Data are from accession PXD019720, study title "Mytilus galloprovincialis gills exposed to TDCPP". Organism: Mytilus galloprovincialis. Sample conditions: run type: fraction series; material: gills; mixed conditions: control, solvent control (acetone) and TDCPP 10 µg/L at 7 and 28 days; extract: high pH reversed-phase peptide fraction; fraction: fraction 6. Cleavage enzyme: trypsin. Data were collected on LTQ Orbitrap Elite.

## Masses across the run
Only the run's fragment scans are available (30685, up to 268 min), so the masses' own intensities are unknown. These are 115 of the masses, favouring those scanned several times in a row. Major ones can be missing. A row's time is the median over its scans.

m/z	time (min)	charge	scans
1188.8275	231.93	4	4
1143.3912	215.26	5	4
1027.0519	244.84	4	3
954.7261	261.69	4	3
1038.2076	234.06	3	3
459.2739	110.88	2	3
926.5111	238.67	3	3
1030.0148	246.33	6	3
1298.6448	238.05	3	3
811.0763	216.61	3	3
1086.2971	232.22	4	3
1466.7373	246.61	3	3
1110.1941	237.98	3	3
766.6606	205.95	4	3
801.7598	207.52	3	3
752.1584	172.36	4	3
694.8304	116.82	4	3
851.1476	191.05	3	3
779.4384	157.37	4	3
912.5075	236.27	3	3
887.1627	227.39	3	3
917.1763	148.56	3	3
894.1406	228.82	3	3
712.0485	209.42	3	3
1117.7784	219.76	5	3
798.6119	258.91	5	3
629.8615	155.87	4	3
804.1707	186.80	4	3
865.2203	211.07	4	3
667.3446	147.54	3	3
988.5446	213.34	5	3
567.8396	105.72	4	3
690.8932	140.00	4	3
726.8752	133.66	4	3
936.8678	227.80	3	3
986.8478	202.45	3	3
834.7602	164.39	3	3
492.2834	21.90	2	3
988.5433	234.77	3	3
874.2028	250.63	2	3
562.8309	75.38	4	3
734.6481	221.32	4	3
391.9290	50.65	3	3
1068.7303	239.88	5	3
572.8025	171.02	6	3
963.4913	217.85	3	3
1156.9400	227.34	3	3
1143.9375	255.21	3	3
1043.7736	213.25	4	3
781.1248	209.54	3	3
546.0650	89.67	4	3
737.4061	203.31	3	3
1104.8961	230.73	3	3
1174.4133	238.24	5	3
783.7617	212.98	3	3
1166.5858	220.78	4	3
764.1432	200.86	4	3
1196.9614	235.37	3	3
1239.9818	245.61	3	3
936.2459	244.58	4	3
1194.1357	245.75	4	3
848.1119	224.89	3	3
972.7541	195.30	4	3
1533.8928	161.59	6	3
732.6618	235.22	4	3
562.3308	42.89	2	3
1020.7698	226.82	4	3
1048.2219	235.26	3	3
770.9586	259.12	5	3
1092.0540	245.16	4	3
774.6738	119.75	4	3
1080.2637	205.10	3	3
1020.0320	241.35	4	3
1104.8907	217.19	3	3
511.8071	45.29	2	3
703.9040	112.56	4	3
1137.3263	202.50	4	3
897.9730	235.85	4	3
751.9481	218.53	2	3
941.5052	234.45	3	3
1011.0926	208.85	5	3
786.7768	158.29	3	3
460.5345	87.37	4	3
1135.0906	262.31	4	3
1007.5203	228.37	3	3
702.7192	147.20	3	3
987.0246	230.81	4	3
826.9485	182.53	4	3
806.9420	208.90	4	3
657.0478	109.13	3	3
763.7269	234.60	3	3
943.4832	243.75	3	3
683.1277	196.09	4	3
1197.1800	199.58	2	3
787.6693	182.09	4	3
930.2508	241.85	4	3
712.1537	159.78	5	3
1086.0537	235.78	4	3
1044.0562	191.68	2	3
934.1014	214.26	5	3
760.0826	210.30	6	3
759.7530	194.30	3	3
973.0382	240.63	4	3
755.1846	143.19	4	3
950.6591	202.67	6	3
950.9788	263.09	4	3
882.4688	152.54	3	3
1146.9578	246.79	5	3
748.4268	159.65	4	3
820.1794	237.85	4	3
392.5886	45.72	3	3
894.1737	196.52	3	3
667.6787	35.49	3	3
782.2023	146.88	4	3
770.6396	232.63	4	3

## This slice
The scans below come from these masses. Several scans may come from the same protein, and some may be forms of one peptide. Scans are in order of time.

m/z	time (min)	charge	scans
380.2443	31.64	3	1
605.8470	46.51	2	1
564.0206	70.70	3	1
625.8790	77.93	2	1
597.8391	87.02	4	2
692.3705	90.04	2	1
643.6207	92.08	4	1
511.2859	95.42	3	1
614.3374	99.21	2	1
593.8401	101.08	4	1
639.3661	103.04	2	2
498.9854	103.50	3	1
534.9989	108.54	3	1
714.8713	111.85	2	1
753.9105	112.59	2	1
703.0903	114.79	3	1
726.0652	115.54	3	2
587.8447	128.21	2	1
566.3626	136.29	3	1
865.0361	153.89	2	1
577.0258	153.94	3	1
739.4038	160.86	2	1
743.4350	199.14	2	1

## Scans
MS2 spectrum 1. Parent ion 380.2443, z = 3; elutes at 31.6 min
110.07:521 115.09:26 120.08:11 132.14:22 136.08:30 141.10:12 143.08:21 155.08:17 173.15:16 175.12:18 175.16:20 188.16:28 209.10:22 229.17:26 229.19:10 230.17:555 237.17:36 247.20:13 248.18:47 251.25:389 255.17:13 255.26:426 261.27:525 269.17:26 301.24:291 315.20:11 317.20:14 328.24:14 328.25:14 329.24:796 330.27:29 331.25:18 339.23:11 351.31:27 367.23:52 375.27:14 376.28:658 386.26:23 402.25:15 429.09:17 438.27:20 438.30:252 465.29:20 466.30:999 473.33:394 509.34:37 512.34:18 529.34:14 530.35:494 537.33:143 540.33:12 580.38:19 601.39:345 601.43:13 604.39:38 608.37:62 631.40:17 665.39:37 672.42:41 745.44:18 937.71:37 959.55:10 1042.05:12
Best match: (+229.16)-VHAAGPK(+229.16) selected as M+1 (very strong)
Peaks accounted for: imm H (110.07); internal AA-28 (115.09); internal AA (143.08); internal GP (155.08); internal HA (209.10); whole tag (230.17); y2^2 (237.17); b3^2 (269.17); a1 (301.24); b1 (329.24); y1 (376.28); a2 (438.30); b2 (466.30); y2 (473.33); a3 (509.34); y3-18 (512.34); y3 (530.35); b3 (537.33); a4 (580.38); y4 (601.39); b4 (608.37); b5 (665.39); y5 (672.42)

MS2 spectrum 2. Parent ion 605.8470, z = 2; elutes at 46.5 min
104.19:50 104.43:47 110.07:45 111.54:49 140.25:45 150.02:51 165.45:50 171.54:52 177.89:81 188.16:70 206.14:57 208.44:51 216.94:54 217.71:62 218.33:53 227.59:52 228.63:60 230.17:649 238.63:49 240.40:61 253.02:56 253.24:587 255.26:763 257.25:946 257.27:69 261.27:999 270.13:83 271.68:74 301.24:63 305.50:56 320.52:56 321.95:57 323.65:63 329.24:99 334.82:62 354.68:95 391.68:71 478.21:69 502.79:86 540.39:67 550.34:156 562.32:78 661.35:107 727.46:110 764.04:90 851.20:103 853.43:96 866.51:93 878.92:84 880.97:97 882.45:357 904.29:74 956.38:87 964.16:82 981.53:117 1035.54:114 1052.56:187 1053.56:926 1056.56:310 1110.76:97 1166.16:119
Best match: (+229.16)-VTC(+57.02)ASSK(+229.16) (weak)
Peaks accounted for: whole tag (230.17); a1 (301.24); b1 (329.24); y3 (550.34); a3 (562.32); b4 (661.35); y6 (882.45)

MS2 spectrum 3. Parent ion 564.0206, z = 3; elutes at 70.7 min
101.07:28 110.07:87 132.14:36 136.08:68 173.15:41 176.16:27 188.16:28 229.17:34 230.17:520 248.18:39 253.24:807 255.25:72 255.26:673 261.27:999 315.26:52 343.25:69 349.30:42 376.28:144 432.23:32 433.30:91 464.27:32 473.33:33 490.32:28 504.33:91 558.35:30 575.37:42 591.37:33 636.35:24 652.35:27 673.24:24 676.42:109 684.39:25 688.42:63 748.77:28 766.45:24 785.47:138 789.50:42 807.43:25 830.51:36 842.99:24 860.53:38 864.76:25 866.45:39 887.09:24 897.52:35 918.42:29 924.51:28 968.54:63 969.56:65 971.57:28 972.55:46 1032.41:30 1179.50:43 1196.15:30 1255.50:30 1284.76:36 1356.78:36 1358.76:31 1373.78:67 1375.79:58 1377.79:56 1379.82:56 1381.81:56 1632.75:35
Best match: (+229.16)-NK(+229.16)EALTAAGK(+229.16) (strong)
Peaks accounted for: whole tag (230.17); y1 (376.28); y2 (433.30); y3 (504.33); b6^2 (558.35); y4 (575.37); y5 (676.42); y6 (789.50); b3 (830.51); y7 (860.53); y8-18 (971.57); y8-17 (972.55)

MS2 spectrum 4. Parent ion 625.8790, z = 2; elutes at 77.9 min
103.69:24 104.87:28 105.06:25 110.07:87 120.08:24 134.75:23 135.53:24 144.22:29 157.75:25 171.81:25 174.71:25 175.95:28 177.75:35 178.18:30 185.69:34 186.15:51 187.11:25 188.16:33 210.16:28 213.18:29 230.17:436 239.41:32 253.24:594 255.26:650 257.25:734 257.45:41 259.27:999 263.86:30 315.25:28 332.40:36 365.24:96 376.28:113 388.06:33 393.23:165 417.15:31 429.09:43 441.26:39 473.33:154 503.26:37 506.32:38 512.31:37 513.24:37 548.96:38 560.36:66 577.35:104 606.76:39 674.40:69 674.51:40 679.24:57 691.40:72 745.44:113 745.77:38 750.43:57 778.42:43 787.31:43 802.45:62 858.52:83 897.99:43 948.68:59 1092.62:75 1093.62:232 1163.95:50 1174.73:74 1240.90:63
Best match: (+229.16)-YLANSPK(+229.16) (very strong)
Peaks accounted for: whole tag (230.17); a1 (365.24); y1 (376.28); b1 (393.23); y2 (473.33); b2 (506.32); y3 (560.36); b3 (577.35); y4 (674.40); b4 (691.40); y5 (745.44); a5 (750.43); b5 (778.42); y6 (858.52)

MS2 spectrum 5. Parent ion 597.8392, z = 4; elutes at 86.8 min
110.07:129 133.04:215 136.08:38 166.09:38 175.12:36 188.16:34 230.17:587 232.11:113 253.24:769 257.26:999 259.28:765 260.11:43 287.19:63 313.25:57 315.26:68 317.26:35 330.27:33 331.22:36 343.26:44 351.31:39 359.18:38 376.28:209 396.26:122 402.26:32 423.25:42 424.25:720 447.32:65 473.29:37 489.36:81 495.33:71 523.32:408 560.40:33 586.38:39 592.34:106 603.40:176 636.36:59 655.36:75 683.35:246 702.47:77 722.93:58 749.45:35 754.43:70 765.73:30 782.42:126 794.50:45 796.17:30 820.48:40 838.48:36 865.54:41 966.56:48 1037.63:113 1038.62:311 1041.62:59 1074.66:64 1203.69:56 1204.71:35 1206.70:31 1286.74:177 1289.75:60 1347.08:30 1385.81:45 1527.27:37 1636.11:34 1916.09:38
Best match: (+229.16)-GHVC(+57.02)VVM(+15.99)EGDK(+229.16)VNLK(+229.16) (very strong)
Peaks accounted for: imm H (110.07); imm C(cam) (133.04); whole tag (230.17); b1 (287.19); internal VC(+57.02)V (359.18); y1 (376.28); a2 (396.26); b2 (424.25); y2 (489.36); a3 (495.33); b3 (523.32); y3-17 (586.38); y3 (603.40); a4 (655.36); b4 (683.35); y4 (702.47); y9^2 (754.43); b5 (782.42)

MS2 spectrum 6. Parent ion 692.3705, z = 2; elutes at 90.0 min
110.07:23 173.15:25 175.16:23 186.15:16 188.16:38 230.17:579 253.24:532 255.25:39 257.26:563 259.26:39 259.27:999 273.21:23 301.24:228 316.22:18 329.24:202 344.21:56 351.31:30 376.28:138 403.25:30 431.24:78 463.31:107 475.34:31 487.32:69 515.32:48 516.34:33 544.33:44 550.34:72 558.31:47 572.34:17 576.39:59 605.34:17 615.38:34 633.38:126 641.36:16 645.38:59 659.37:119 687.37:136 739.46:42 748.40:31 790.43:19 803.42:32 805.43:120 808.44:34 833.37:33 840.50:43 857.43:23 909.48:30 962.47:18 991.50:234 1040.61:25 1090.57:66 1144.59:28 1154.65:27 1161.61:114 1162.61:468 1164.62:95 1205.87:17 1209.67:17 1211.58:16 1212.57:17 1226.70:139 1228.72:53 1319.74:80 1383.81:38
Best match: (+229.16)-VWGDM(+15.99)SSK(+229.16) (very strong)
Peaks accounted for: whole tag (230.17); a1 (301.24); b1 (329.24); y1 (376.28); y2 (463.31); a2 (487.32); b2 (515.32); y3 (550.34); b3 (572.34); y4-64 (633.38); a4 (659.37); b4 (687.37); y5-64 (748.40); y6-64 (805.43); b6-64 (857.43); y7-64 (991.50)

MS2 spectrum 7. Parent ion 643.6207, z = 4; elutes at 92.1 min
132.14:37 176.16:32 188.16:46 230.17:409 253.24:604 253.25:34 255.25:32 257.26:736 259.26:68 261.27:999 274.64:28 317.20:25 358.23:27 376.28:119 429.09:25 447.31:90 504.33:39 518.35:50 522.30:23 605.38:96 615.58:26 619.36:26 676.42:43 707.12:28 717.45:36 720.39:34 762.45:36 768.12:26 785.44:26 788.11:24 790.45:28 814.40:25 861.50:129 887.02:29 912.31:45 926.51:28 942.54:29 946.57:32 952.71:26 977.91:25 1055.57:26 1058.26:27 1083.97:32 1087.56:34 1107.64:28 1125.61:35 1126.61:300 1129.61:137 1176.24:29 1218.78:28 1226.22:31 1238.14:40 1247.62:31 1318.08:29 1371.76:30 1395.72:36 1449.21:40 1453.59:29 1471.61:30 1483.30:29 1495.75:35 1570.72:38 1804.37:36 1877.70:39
Best match: (+229.16)-LMK(+229.16)DYK(+229.16)EN(+0.98)GGAASAAK(+229.16) (strong)
Peaks accounted for: whole tag (230.17); y1 (376.28); y2 (447.31); y3 (518.35); y4 (605.38); y5 (676.42); y8 (861.50); b4 (946.57); y10-18 (1087.56)

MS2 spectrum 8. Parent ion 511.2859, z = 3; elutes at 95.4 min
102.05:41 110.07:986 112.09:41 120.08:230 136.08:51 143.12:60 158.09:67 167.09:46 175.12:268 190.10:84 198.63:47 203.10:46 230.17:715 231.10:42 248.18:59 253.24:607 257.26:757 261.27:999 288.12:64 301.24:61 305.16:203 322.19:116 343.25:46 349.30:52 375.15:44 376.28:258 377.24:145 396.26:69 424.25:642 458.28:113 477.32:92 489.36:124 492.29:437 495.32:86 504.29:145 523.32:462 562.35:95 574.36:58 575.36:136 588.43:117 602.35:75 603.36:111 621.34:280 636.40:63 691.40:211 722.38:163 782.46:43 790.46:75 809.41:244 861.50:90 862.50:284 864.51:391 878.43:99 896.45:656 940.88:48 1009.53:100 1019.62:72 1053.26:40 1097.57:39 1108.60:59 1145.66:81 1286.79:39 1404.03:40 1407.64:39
Best match: (+229.16)-H(+57.02)VLSSTEGIFR (strong)
Peaks accounted for: imm E (102.05); imm H (110.07); imm R-17 (112.09); imm F (120.08); y1-17 (158.09); y1 (175.12); internal TE-28 (203.10); whole tag (230.17); internal TE (231.10); internal TEG (288.12); y2-17 (305.16); y2 (322.19); internal STEG (375.15); a1 (396.26); b1 (424.25); y4 (492.29); a2 (495.32); b2 (523.32); y5 (621.34); b3 (636.40); y6 (722.38); y7 (809.41); y8-18 (878.43); y8 (896.45); y9 (1009.53); b8 (1097.57); y10 (1108.60)

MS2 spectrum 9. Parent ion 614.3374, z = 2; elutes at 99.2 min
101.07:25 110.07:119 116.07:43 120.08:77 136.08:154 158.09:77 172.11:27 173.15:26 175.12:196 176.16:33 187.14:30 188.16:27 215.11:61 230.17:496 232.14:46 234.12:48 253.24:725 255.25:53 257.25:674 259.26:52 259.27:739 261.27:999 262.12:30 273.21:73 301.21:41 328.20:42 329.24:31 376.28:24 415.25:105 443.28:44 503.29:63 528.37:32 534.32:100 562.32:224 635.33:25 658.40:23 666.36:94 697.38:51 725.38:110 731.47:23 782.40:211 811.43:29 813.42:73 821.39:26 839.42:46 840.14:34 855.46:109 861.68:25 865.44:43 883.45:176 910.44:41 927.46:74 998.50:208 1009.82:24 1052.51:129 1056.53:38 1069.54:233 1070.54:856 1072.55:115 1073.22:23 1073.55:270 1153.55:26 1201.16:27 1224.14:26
Best match: (+229.16)-ANFYGTIGR (very strong)
Peaks accounted for: imm F (120.08); imm Y (136.08); y1-17 (158.09); y1 (175.12); y2-17 (215.11); whole tag (230.17); y2 (232.14); a1 (273.21); b1 (301.21); y3-17 (328.20); b2 (415.25); y5 (503.29); a3 (534.32); b3 (562.32); y6 (666.36); a4 (697.38); b4 (725.38); b5 (782.40); y7 (813.42); a6 (855.46); b6-18 (865.44); b6 (883.45); y8-17 (910.44); y8 (927.46)

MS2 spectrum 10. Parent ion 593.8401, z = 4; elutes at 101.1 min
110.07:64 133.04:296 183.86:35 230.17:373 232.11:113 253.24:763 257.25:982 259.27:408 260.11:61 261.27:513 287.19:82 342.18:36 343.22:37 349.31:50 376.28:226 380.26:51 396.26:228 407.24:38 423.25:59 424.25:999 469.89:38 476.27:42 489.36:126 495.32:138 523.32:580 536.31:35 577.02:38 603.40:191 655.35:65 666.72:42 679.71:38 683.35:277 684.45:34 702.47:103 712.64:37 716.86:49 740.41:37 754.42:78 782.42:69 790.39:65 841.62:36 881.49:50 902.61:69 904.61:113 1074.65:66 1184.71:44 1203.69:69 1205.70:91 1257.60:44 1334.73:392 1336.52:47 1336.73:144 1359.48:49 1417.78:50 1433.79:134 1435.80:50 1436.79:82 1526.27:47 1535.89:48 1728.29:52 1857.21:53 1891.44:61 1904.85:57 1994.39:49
Against scan 5, this peptide measures about 16.00 Da lighter. Recurring here: scan 5's b2, b3, b4, b5, y1, y2, y3 and y4.
Best match: (+229.16)-GHVC(+57.02)VVMEGDK(+229.16)VNLK(+229.16) (very strong)
Peaks accounted for: imm H (110.07); imm C(cam) (133.04); whole tag (230.17); b1 (287.19); b4^2 (342.18); y1 (376.28); a2 (396.26); b2 (424.25); y2 (489.36); a3 (495.32); b3 (523.32); y3 (603.40); a4 (655.35); b4 (683.35); y4 (702.47); a5 (754.42); b5 (782.42); b6 (881.49)

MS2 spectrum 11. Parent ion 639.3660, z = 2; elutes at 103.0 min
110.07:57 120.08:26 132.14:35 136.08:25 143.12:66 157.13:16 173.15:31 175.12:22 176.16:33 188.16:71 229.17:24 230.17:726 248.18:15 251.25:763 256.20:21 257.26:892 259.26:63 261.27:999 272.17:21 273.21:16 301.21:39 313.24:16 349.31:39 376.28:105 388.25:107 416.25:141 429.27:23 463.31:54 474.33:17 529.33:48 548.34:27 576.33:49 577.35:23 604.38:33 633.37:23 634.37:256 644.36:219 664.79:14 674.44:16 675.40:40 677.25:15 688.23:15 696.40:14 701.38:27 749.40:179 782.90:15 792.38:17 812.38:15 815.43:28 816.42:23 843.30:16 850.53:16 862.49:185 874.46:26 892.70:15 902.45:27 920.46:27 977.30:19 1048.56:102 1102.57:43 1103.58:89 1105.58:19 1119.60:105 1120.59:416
Best match: (+229.16)-WLDGNSK(+229.16) (very strong)
Peaks accounted for: whole tag (230.17); y1 (376.28); a1 (388.25); b1 (416.25); y2 (463.31); b2 (529.33); y3 (577.35); y4 (634.37); b3 (644.36); b4 (701.38); y5 (749.40); b5 (815.43); y6 (862.49); a6 (874.46); b6 (902.45)
Another precursor seems to contribute: (+229.16)-AQFVVEK(+229.16) (2+, m/z 639.89): b2 (429.27); b3 (576.33); y3 (604.38); b4 (675.40); y5 (850.53)

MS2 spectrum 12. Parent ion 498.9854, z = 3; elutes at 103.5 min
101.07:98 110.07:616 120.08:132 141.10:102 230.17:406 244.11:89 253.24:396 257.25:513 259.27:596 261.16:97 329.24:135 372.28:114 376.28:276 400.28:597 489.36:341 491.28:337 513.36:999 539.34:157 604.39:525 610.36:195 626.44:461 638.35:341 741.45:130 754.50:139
Best match: (+229.16)-VALIQHDLK(+229.16) (very strong)
Peaks accounted for: imm Q (101.07); imm H (110.07); whole tag (230.17); b1 (329.24); a2 (372.28); y1 (376.28); b2 (400.28); y2 (489.36); b3 (513.36); y7-18^2 (539.34); y3 (604.39); b4 (626.44); y4 (741.45); b5 (754.50)

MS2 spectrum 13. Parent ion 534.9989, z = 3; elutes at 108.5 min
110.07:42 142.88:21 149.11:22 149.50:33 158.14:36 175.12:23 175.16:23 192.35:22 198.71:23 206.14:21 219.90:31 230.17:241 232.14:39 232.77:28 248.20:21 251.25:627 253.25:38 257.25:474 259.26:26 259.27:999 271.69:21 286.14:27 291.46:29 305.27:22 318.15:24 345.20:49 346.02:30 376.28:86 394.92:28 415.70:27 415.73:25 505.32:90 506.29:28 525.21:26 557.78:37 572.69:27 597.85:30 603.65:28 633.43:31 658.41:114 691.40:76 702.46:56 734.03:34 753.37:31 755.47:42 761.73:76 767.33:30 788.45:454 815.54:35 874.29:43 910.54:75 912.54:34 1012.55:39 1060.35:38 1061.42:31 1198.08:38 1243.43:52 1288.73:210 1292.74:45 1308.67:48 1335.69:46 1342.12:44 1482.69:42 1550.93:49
Best match: (+229.16)-DK(+229.16)LPWEK(+229.16) (very strong)
Peaks accounted for: whole tag (230.17); b1 (345.20); y1 (376.28); y2 (505.32); y3 (691.40); b2 (702.46); y4 (788.45); b3 (815.54)

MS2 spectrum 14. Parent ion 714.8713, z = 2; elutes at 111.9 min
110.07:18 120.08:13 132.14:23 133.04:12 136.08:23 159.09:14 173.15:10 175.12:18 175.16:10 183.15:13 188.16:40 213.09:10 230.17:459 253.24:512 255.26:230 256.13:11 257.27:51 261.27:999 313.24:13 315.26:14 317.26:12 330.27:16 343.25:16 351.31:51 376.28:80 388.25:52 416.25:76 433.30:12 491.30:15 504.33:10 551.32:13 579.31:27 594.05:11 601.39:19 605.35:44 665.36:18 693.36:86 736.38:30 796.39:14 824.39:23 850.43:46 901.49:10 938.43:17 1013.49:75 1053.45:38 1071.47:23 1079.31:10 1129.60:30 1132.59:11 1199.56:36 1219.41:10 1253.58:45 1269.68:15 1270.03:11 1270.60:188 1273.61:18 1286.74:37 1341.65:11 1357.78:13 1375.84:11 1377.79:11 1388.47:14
Best match: (+229.16)-WYNMNDK(+229.16) (very strong)
Peaks accounted for: imm Y (136.08); imm W (159.09); whole tag (230.17); y1 (376.28); a1 (388.25); b1 (416.25); y2 (491.30); a2 (551.32); b2 (579.31); y3 (605.35); a3 (665.36); b3 (693.36); y4 (736.38); b4 (824.39); y5 (850.43); b5 (938.43); y6 (1013.49)

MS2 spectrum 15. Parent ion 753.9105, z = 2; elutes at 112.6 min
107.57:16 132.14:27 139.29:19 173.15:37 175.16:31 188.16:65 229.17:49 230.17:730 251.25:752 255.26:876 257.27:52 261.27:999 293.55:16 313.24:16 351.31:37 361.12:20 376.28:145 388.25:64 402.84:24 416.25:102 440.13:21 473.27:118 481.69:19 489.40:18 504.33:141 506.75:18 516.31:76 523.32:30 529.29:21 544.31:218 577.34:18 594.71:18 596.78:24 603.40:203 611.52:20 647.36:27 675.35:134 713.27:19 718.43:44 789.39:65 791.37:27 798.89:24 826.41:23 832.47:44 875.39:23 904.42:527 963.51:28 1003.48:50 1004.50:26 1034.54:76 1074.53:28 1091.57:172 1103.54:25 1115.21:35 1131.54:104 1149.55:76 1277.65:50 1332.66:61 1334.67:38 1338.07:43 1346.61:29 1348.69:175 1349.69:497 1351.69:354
Best match: (+229.16)-WGAMNDVQK(+229.16) (very strong)
Peaks accounted for: whole tag (230.17); internal MND (361.12); y1 (376.28); a1 (388.25); b1 (416.25); b2 (473.27); y2 (504.33); a3 (516.31); b3 (544.31); y3 (603.40); a4 (647.36); b4 (675.35); y4 (718.43); b5 (789.39); y5 (832.47); b6 (904.42); y6 (963.51); b7 (1003.48); y7 (1034.54); y8-17 (1074.53); y8 (1091.57); b8 (1131.54)

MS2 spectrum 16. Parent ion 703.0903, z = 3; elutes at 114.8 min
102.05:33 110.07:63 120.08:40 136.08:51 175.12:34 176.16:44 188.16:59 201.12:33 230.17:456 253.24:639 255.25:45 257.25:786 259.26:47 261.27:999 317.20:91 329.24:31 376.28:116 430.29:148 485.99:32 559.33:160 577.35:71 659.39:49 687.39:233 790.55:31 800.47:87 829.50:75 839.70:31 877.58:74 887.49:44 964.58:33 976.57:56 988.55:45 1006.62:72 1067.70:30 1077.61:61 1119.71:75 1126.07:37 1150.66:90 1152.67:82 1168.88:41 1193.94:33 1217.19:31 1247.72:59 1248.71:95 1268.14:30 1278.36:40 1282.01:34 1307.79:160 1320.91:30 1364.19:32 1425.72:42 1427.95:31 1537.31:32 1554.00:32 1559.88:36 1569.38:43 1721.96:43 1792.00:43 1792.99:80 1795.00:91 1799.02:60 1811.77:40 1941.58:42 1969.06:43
Best match: (+229.16)-SLEQISTLESGK(+229.16)K(+229.16) (very strong)
Peaks accounted for: imm E (102.05); whole tag (230.17); b1 (317.20); y1 (376.28); b2 (430.29); b3 (559.33); a4 (659.39); b4 (687.39); y3 (790.55); b5 (800.47); y4 (877.58); b6 (887.49); b7 (988.55); y5 (1006.62); y6 (1119.71); y8 (1307.79)

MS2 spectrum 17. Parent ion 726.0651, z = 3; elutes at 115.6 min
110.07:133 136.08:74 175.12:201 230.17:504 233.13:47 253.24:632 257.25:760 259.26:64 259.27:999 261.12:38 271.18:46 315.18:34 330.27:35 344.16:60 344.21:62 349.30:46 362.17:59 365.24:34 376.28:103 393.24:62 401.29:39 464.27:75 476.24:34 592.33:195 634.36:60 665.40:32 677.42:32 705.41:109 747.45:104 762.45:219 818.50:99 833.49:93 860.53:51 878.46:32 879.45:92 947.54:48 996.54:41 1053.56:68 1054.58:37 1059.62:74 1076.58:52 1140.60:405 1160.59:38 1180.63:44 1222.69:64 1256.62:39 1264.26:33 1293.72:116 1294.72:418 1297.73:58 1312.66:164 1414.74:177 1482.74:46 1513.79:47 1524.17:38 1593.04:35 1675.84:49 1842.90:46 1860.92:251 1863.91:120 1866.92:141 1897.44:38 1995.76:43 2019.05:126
Best match: (+229.16)-NYK(+229.16)GDSGYAPYTILR (very strong)
Peaks accounted for: imm Y (136.08); y1 (175.12); whole tag (230.17); y2-17 (271.18); internal PYT-18 (344.16); b1 (344.21); internal PYT (362.17); y3 (401.29); y5 (665.40); y6 (762.45); y7 (833.49); b12-18^2 (879.45); y8 (996.54); y9 (1053.56); y10 (1140.60); b7 (1180.63); y12 (1312.66); b9 (1414.74)

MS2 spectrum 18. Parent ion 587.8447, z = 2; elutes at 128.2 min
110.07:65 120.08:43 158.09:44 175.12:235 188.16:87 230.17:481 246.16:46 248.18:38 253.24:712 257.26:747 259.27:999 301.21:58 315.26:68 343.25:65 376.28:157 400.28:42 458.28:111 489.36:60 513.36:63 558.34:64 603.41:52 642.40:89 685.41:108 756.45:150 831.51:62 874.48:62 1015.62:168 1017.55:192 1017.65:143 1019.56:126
Best match: (+229.16)-AVLENMLR (strong)
Peaks accounted for: y1-17 (158.09); y1 (175.12); whole tag (230.17); b1 (301.21); b2 (400.28); b3 (513.36); b4 (642.40); b5 (756.45); y7 (874.48)

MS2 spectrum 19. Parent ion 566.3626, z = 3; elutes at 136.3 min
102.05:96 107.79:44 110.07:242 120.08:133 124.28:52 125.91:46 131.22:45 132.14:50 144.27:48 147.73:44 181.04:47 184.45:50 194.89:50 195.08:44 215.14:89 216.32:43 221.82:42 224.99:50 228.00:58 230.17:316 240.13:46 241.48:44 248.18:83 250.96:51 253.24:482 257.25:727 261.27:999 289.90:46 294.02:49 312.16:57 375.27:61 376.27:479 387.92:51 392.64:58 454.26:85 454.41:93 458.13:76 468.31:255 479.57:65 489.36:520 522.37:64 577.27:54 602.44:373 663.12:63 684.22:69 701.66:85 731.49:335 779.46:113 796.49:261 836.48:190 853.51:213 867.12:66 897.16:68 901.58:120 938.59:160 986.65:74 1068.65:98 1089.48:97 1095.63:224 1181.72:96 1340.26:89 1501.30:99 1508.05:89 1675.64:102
Best match: (+229.16)-RVPVDGLELLK(+229.16) (very strong)
Peaks accounted for: imm E (102.05); whole tag (230.17); internal PVD (312.16); y1 (376.27); b2-17 (468.31); y2 (489.36); y3 (602.44); y4 (731.49); b5-17 (779.46); b5 (796.49); b6-17 (836.48); b6 (853.51); y6 (901.58); b8 (1095.63)

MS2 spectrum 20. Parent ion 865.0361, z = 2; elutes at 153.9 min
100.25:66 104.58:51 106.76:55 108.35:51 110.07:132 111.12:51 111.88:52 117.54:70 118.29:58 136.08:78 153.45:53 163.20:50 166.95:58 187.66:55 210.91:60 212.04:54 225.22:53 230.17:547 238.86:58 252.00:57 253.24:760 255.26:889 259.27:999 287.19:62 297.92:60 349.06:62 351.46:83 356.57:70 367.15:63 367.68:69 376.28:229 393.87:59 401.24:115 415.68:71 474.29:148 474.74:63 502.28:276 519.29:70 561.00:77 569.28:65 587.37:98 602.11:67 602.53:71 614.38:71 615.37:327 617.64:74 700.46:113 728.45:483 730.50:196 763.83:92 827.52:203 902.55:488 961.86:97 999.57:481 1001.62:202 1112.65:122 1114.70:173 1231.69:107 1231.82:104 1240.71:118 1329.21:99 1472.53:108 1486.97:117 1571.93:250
Best match: (+229.16)-GNTILVGDLQLK(+229.16) (very strong)
Peaks accounted for: whole tag (230.17); b1 (287.19); y1 (376.28); b2 (401.24); a3 (474.29); b3 (502.28); a4 (587.37); b4 (615.37); a5 (700.46); b5 (728.45); y4 (730.50); b6 (827.52); y6 (902.55); b8 (999.57); y7 (1001.62); b9 (1112.65); y8 (1114.70); b10 (1240.71)

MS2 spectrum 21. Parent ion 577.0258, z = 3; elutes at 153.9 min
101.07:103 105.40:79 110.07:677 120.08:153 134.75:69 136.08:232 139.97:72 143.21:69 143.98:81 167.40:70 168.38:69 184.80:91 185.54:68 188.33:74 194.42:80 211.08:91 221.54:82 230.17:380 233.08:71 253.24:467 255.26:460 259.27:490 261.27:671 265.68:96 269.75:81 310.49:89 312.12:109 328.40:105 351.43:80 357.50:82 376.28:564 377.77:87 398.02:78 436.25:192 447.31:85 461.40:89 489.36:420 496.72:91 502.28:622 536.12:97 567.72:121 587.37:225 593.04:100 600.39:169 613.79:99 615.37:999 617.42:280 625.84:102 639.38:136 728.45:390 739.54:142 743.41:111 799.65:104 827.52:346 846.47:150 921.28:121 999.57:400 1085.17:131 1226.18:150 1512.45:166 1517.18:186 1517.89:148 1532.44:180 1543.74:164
Same neutral mass as scan 20, in a different charge state and at about the same time. The peaks in common include that scan's b3, b4, b5, b6, b8 and y1.
Best match: (+229.16)-GNTILVGDLQLK(+229.16) (very strong)
Peaks accounted for: imm Q (101.07); whole tag (230.17); y1 (376.28); y2 (489.36); b3 (502.28); a4 (587.37); y3-17 (600.39); b4 (615.37); y3 (617.42); b5 (728.45); b6 (827.52); b8 (999.57)

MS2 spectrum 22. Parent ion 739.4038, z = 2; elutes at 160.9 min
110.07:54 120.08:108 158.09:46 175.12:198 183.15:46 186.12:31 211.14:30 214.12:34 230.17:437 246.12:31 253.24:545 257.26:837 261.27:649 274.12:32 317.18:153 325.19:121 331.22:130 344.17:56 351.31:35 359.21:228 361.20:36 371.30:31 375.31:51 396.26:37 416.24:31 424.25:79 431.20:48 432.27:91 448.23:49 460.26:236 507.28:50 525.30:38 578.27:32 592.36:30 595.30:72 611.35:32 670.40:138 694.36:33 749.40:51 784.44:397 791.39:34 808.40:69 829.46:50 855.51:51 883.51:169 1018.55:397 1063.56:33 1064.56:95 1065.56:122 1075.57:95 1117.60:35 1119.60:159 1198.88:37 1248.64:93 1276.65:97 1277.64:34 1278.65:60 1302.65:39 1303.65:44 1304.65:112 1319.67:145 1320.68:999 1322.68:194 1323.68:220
Best match: (+229.16)-ETPINVFSWR (very strong)
Peaks accounted for: imm F (120.08); y1-17 (158.09); y1 (175.12); whole tag (230.17); internal PIN (325.19); a1 (331.22); y2-17 (344.17); b1 (359.21); y2 (361.20); internal PINV (424.25); y3-17 (431.20); a2 (432.27); y3 (448.23); b2 (460.26); y4-17 (578.27); y4 (595.30); b4 (670.40); y5 (694.36); b5 (784.44); y6-17 (791.39); y6 (808.40); a6 (855.51); b6 (883.51); y8 (1018.55); b8 (1117.60); y9 (1119.60)

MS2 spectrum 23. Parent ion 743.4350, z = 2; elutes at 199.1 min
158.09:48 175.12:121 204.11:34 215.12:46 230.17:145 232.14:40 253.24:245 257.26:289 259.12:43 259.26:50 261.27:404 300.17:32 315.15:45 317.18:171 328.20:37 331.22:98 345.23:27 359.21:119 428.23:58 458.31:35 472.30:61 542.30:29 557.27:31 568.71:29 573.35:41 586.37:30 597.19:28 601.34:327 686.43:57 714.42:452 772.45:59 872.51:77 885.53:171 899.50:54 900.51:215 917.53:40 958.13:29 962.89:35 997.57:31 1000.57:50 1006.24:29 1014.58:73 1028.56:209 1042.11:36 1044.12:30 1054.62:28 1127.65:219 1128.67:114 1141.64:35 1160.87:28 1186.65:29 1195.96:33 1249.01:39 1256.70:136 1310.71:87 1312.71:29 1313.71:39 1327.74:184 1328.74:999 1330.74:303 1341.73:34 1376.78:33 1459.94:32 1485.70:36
Best match: (+229.16)-ELELWQLLGR (very strong)
Peaks accounted for: y1-17 (158.09); y1 (175.12); y2-17 (215.12); whole tag (230.17); y2 (232.14); y3-17 (328.20); a1 (331.22); y3 (345.23); b1 (359.21); internal LWQ (428.23); y4 (458.31); b2 (472.30); internal LELW (542.30); internal ELWQ (557.27); a3 (573.35); y5 (586.37); b3 (601.34); a4 (686.43); b4 (714.42); y6 (772.45); a5 (872.51); y7 (885.53); b5 (900.51); a6 (1000.57); y8 (1014.58); b6 (1028.56); y9 (1127.65); b7 (1141.64)

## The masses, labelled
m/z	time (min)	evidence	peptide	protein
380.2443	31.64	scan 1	(+229.16)-VHAAGPK(+229.16) selected as M+1	Dynein heavy chain, axonemal (A0A8B6HHQ6)
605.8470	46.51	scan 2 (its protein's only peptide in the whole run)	(+229.16)-VTC(+57.02)ASSK(+229.16) (only a guess)	Vascular endothelial growth factor C/D (A0A8B6ETK8), if the peptide is right (rests on one peptide)
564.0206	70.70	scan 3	(+229.16)-NK(+229.16)EALTAAGK(+229.16)	Dynein heavy chain, axonemal (A0A8B6HHQ6)
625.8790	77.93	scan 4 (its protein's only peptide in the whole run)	(+229.16)-YLANSPK(+229.16)	Very long-chain fatty acid transport protein (A0A8B6FFJ1) (rests on one peptide)
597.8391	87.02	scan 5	(+229.16)-GHVC(+57.02)VVM(+15.99)EGDK(+229.16)VNLK(+229.16)	Beta/gamma crystallin 'Greek key' domain-containing protein (A0A8B6BM26)
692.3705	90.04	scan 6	(+229.16)-VWGDM(+15.99)SSK(+229.16)	High mobility group protein B1 (A0A8B6BX65)
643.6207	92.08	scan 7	(+229.16)-LMK(+229.16)DYK(+229.16)EN(+0.98)GGAASAAK(+229.16)	High mobility group protein B1 (A0A8B6BX65)
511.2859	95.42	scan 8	(+229.16)-H(+57.02)VLSSTEGIFR	Beta/gamma crystallin 'Greek key' domain-containing protein (A0A8B6BM26)
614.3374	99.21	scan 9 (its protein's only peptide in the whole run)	(+229.16)-ANFYGTIGR	Anoctamin (A0A8B6EG45) (rests on one peptide)
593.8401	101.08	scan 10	(+229.16)-GHVC(+57.02)VVMEGDK(+229.16)VNLK(+229.16)	Beta/gamma crystallin 'Greek key' domain-containing protein (A0A8B6BM26)
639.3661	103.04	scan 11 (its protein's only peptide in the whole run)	(+229.16)-WLDGNSK(+229.16)	EH domain-containing protein 1 (A0A8B6F5B6) (rests on one peptide)
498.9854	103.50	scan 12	(+229.16)-VALIQHDLK(+229.16)	non-specific serine/threonine protein kinase (A0A8B6GUF9)
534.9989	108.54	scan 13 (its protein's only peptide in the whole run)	(+229.16)-DK(+229.16)LPWEK(+229.16)	C-type lectin domain-containing protein (A0A8B6HEU0) (rests on one peptide)
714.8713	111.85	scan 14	(+229.16)-WYNMNDK(+229.16)	a variant or close relative of Beta/gamma crystallin 'Greek key' domain-containing protein (A0A8B6BM26)
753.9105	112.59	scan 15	(+229.16)-WGAMNDVQK(+229.16)	High mobility group protein B1 (A0A8B6BX65)
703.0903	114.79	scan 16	(+229.16)-SLEQISTLESGK(+229.16)K(+229.16)	Uncharacterized protein (A0A8B6EZ72)
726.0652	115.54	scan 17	(+229.16)-NYK(+229.16)GDSGYAPYTILR	Epidermal growth factor receptor kinase substrate 8 (A0A8B6GM34)
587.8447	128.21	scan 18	(+229.16)-AVLENMLR	Ubiquitin fusion degradation protein 1 (A0A8B6GXN4)
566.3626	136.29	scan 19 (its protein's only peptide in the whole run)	(+229.16)-RVPVDGLELLK(+229.16)	Glyoxylate reductase reductase hydroxypyruvate (A0A3R5SME4) (rests on one peptide)
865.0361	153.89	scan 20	(+229.16)-GNTILVGDLQLK(+229.16)	Uncharacterized protein (A0A8B6EZ72)
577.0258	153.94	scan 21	(+229.16)-GNTILVGDLQLK(+229.16)	Uncharacterized protein (A0A8B6EZ72)
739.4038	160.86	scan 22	(+229.16)-ETPINVFSWR	Beta/gamma crystallin 'Greek key' domain-containing protein (A0A8B6BM26)
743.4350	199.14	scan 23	(+229.16)-ELELWQLLGR	Epidermal growth factor receptor kinase substrate 8 (A0A8B6GM34)

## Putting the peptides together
- Scans 1 and 3: 2 peptides of Dynein heavy chain, axonemal (MGAL_10B027675, A0A8B6HHQ6). These scans cover residues 112-121 and 185-191 of its 1453 residues.
- Scans 5, 8, 10, 14 and 22: 4 peptides of Beta/gamma crystallin 'Greek key' domain-containing protein (MGAL_10B016810, A0A8B6BM26) or of its close relatives.
- Scans 6, 7 and 15: 3 peptides of High mobility group protein B1 (MGAL_10B052836, A0A8B6BX65). These scans cover residues 55-63, 130-137 and 156-171 of its 206 residues.
- Scans 16, 20 and 21: 2 peptides of Uncharacterized protein (MGAL_10B048308, A0A8B6EZ72). These scans cover residues 257-268 and 552-564 of its 589 residues.
- Scans 17 and 23: 2 peptides of Epidermal growth factor receptor kinase substrate 8 (MGAL_10B049922, A0A8B6GM34). These scans cover residues 377-386 and 570-584 of its 940 residues.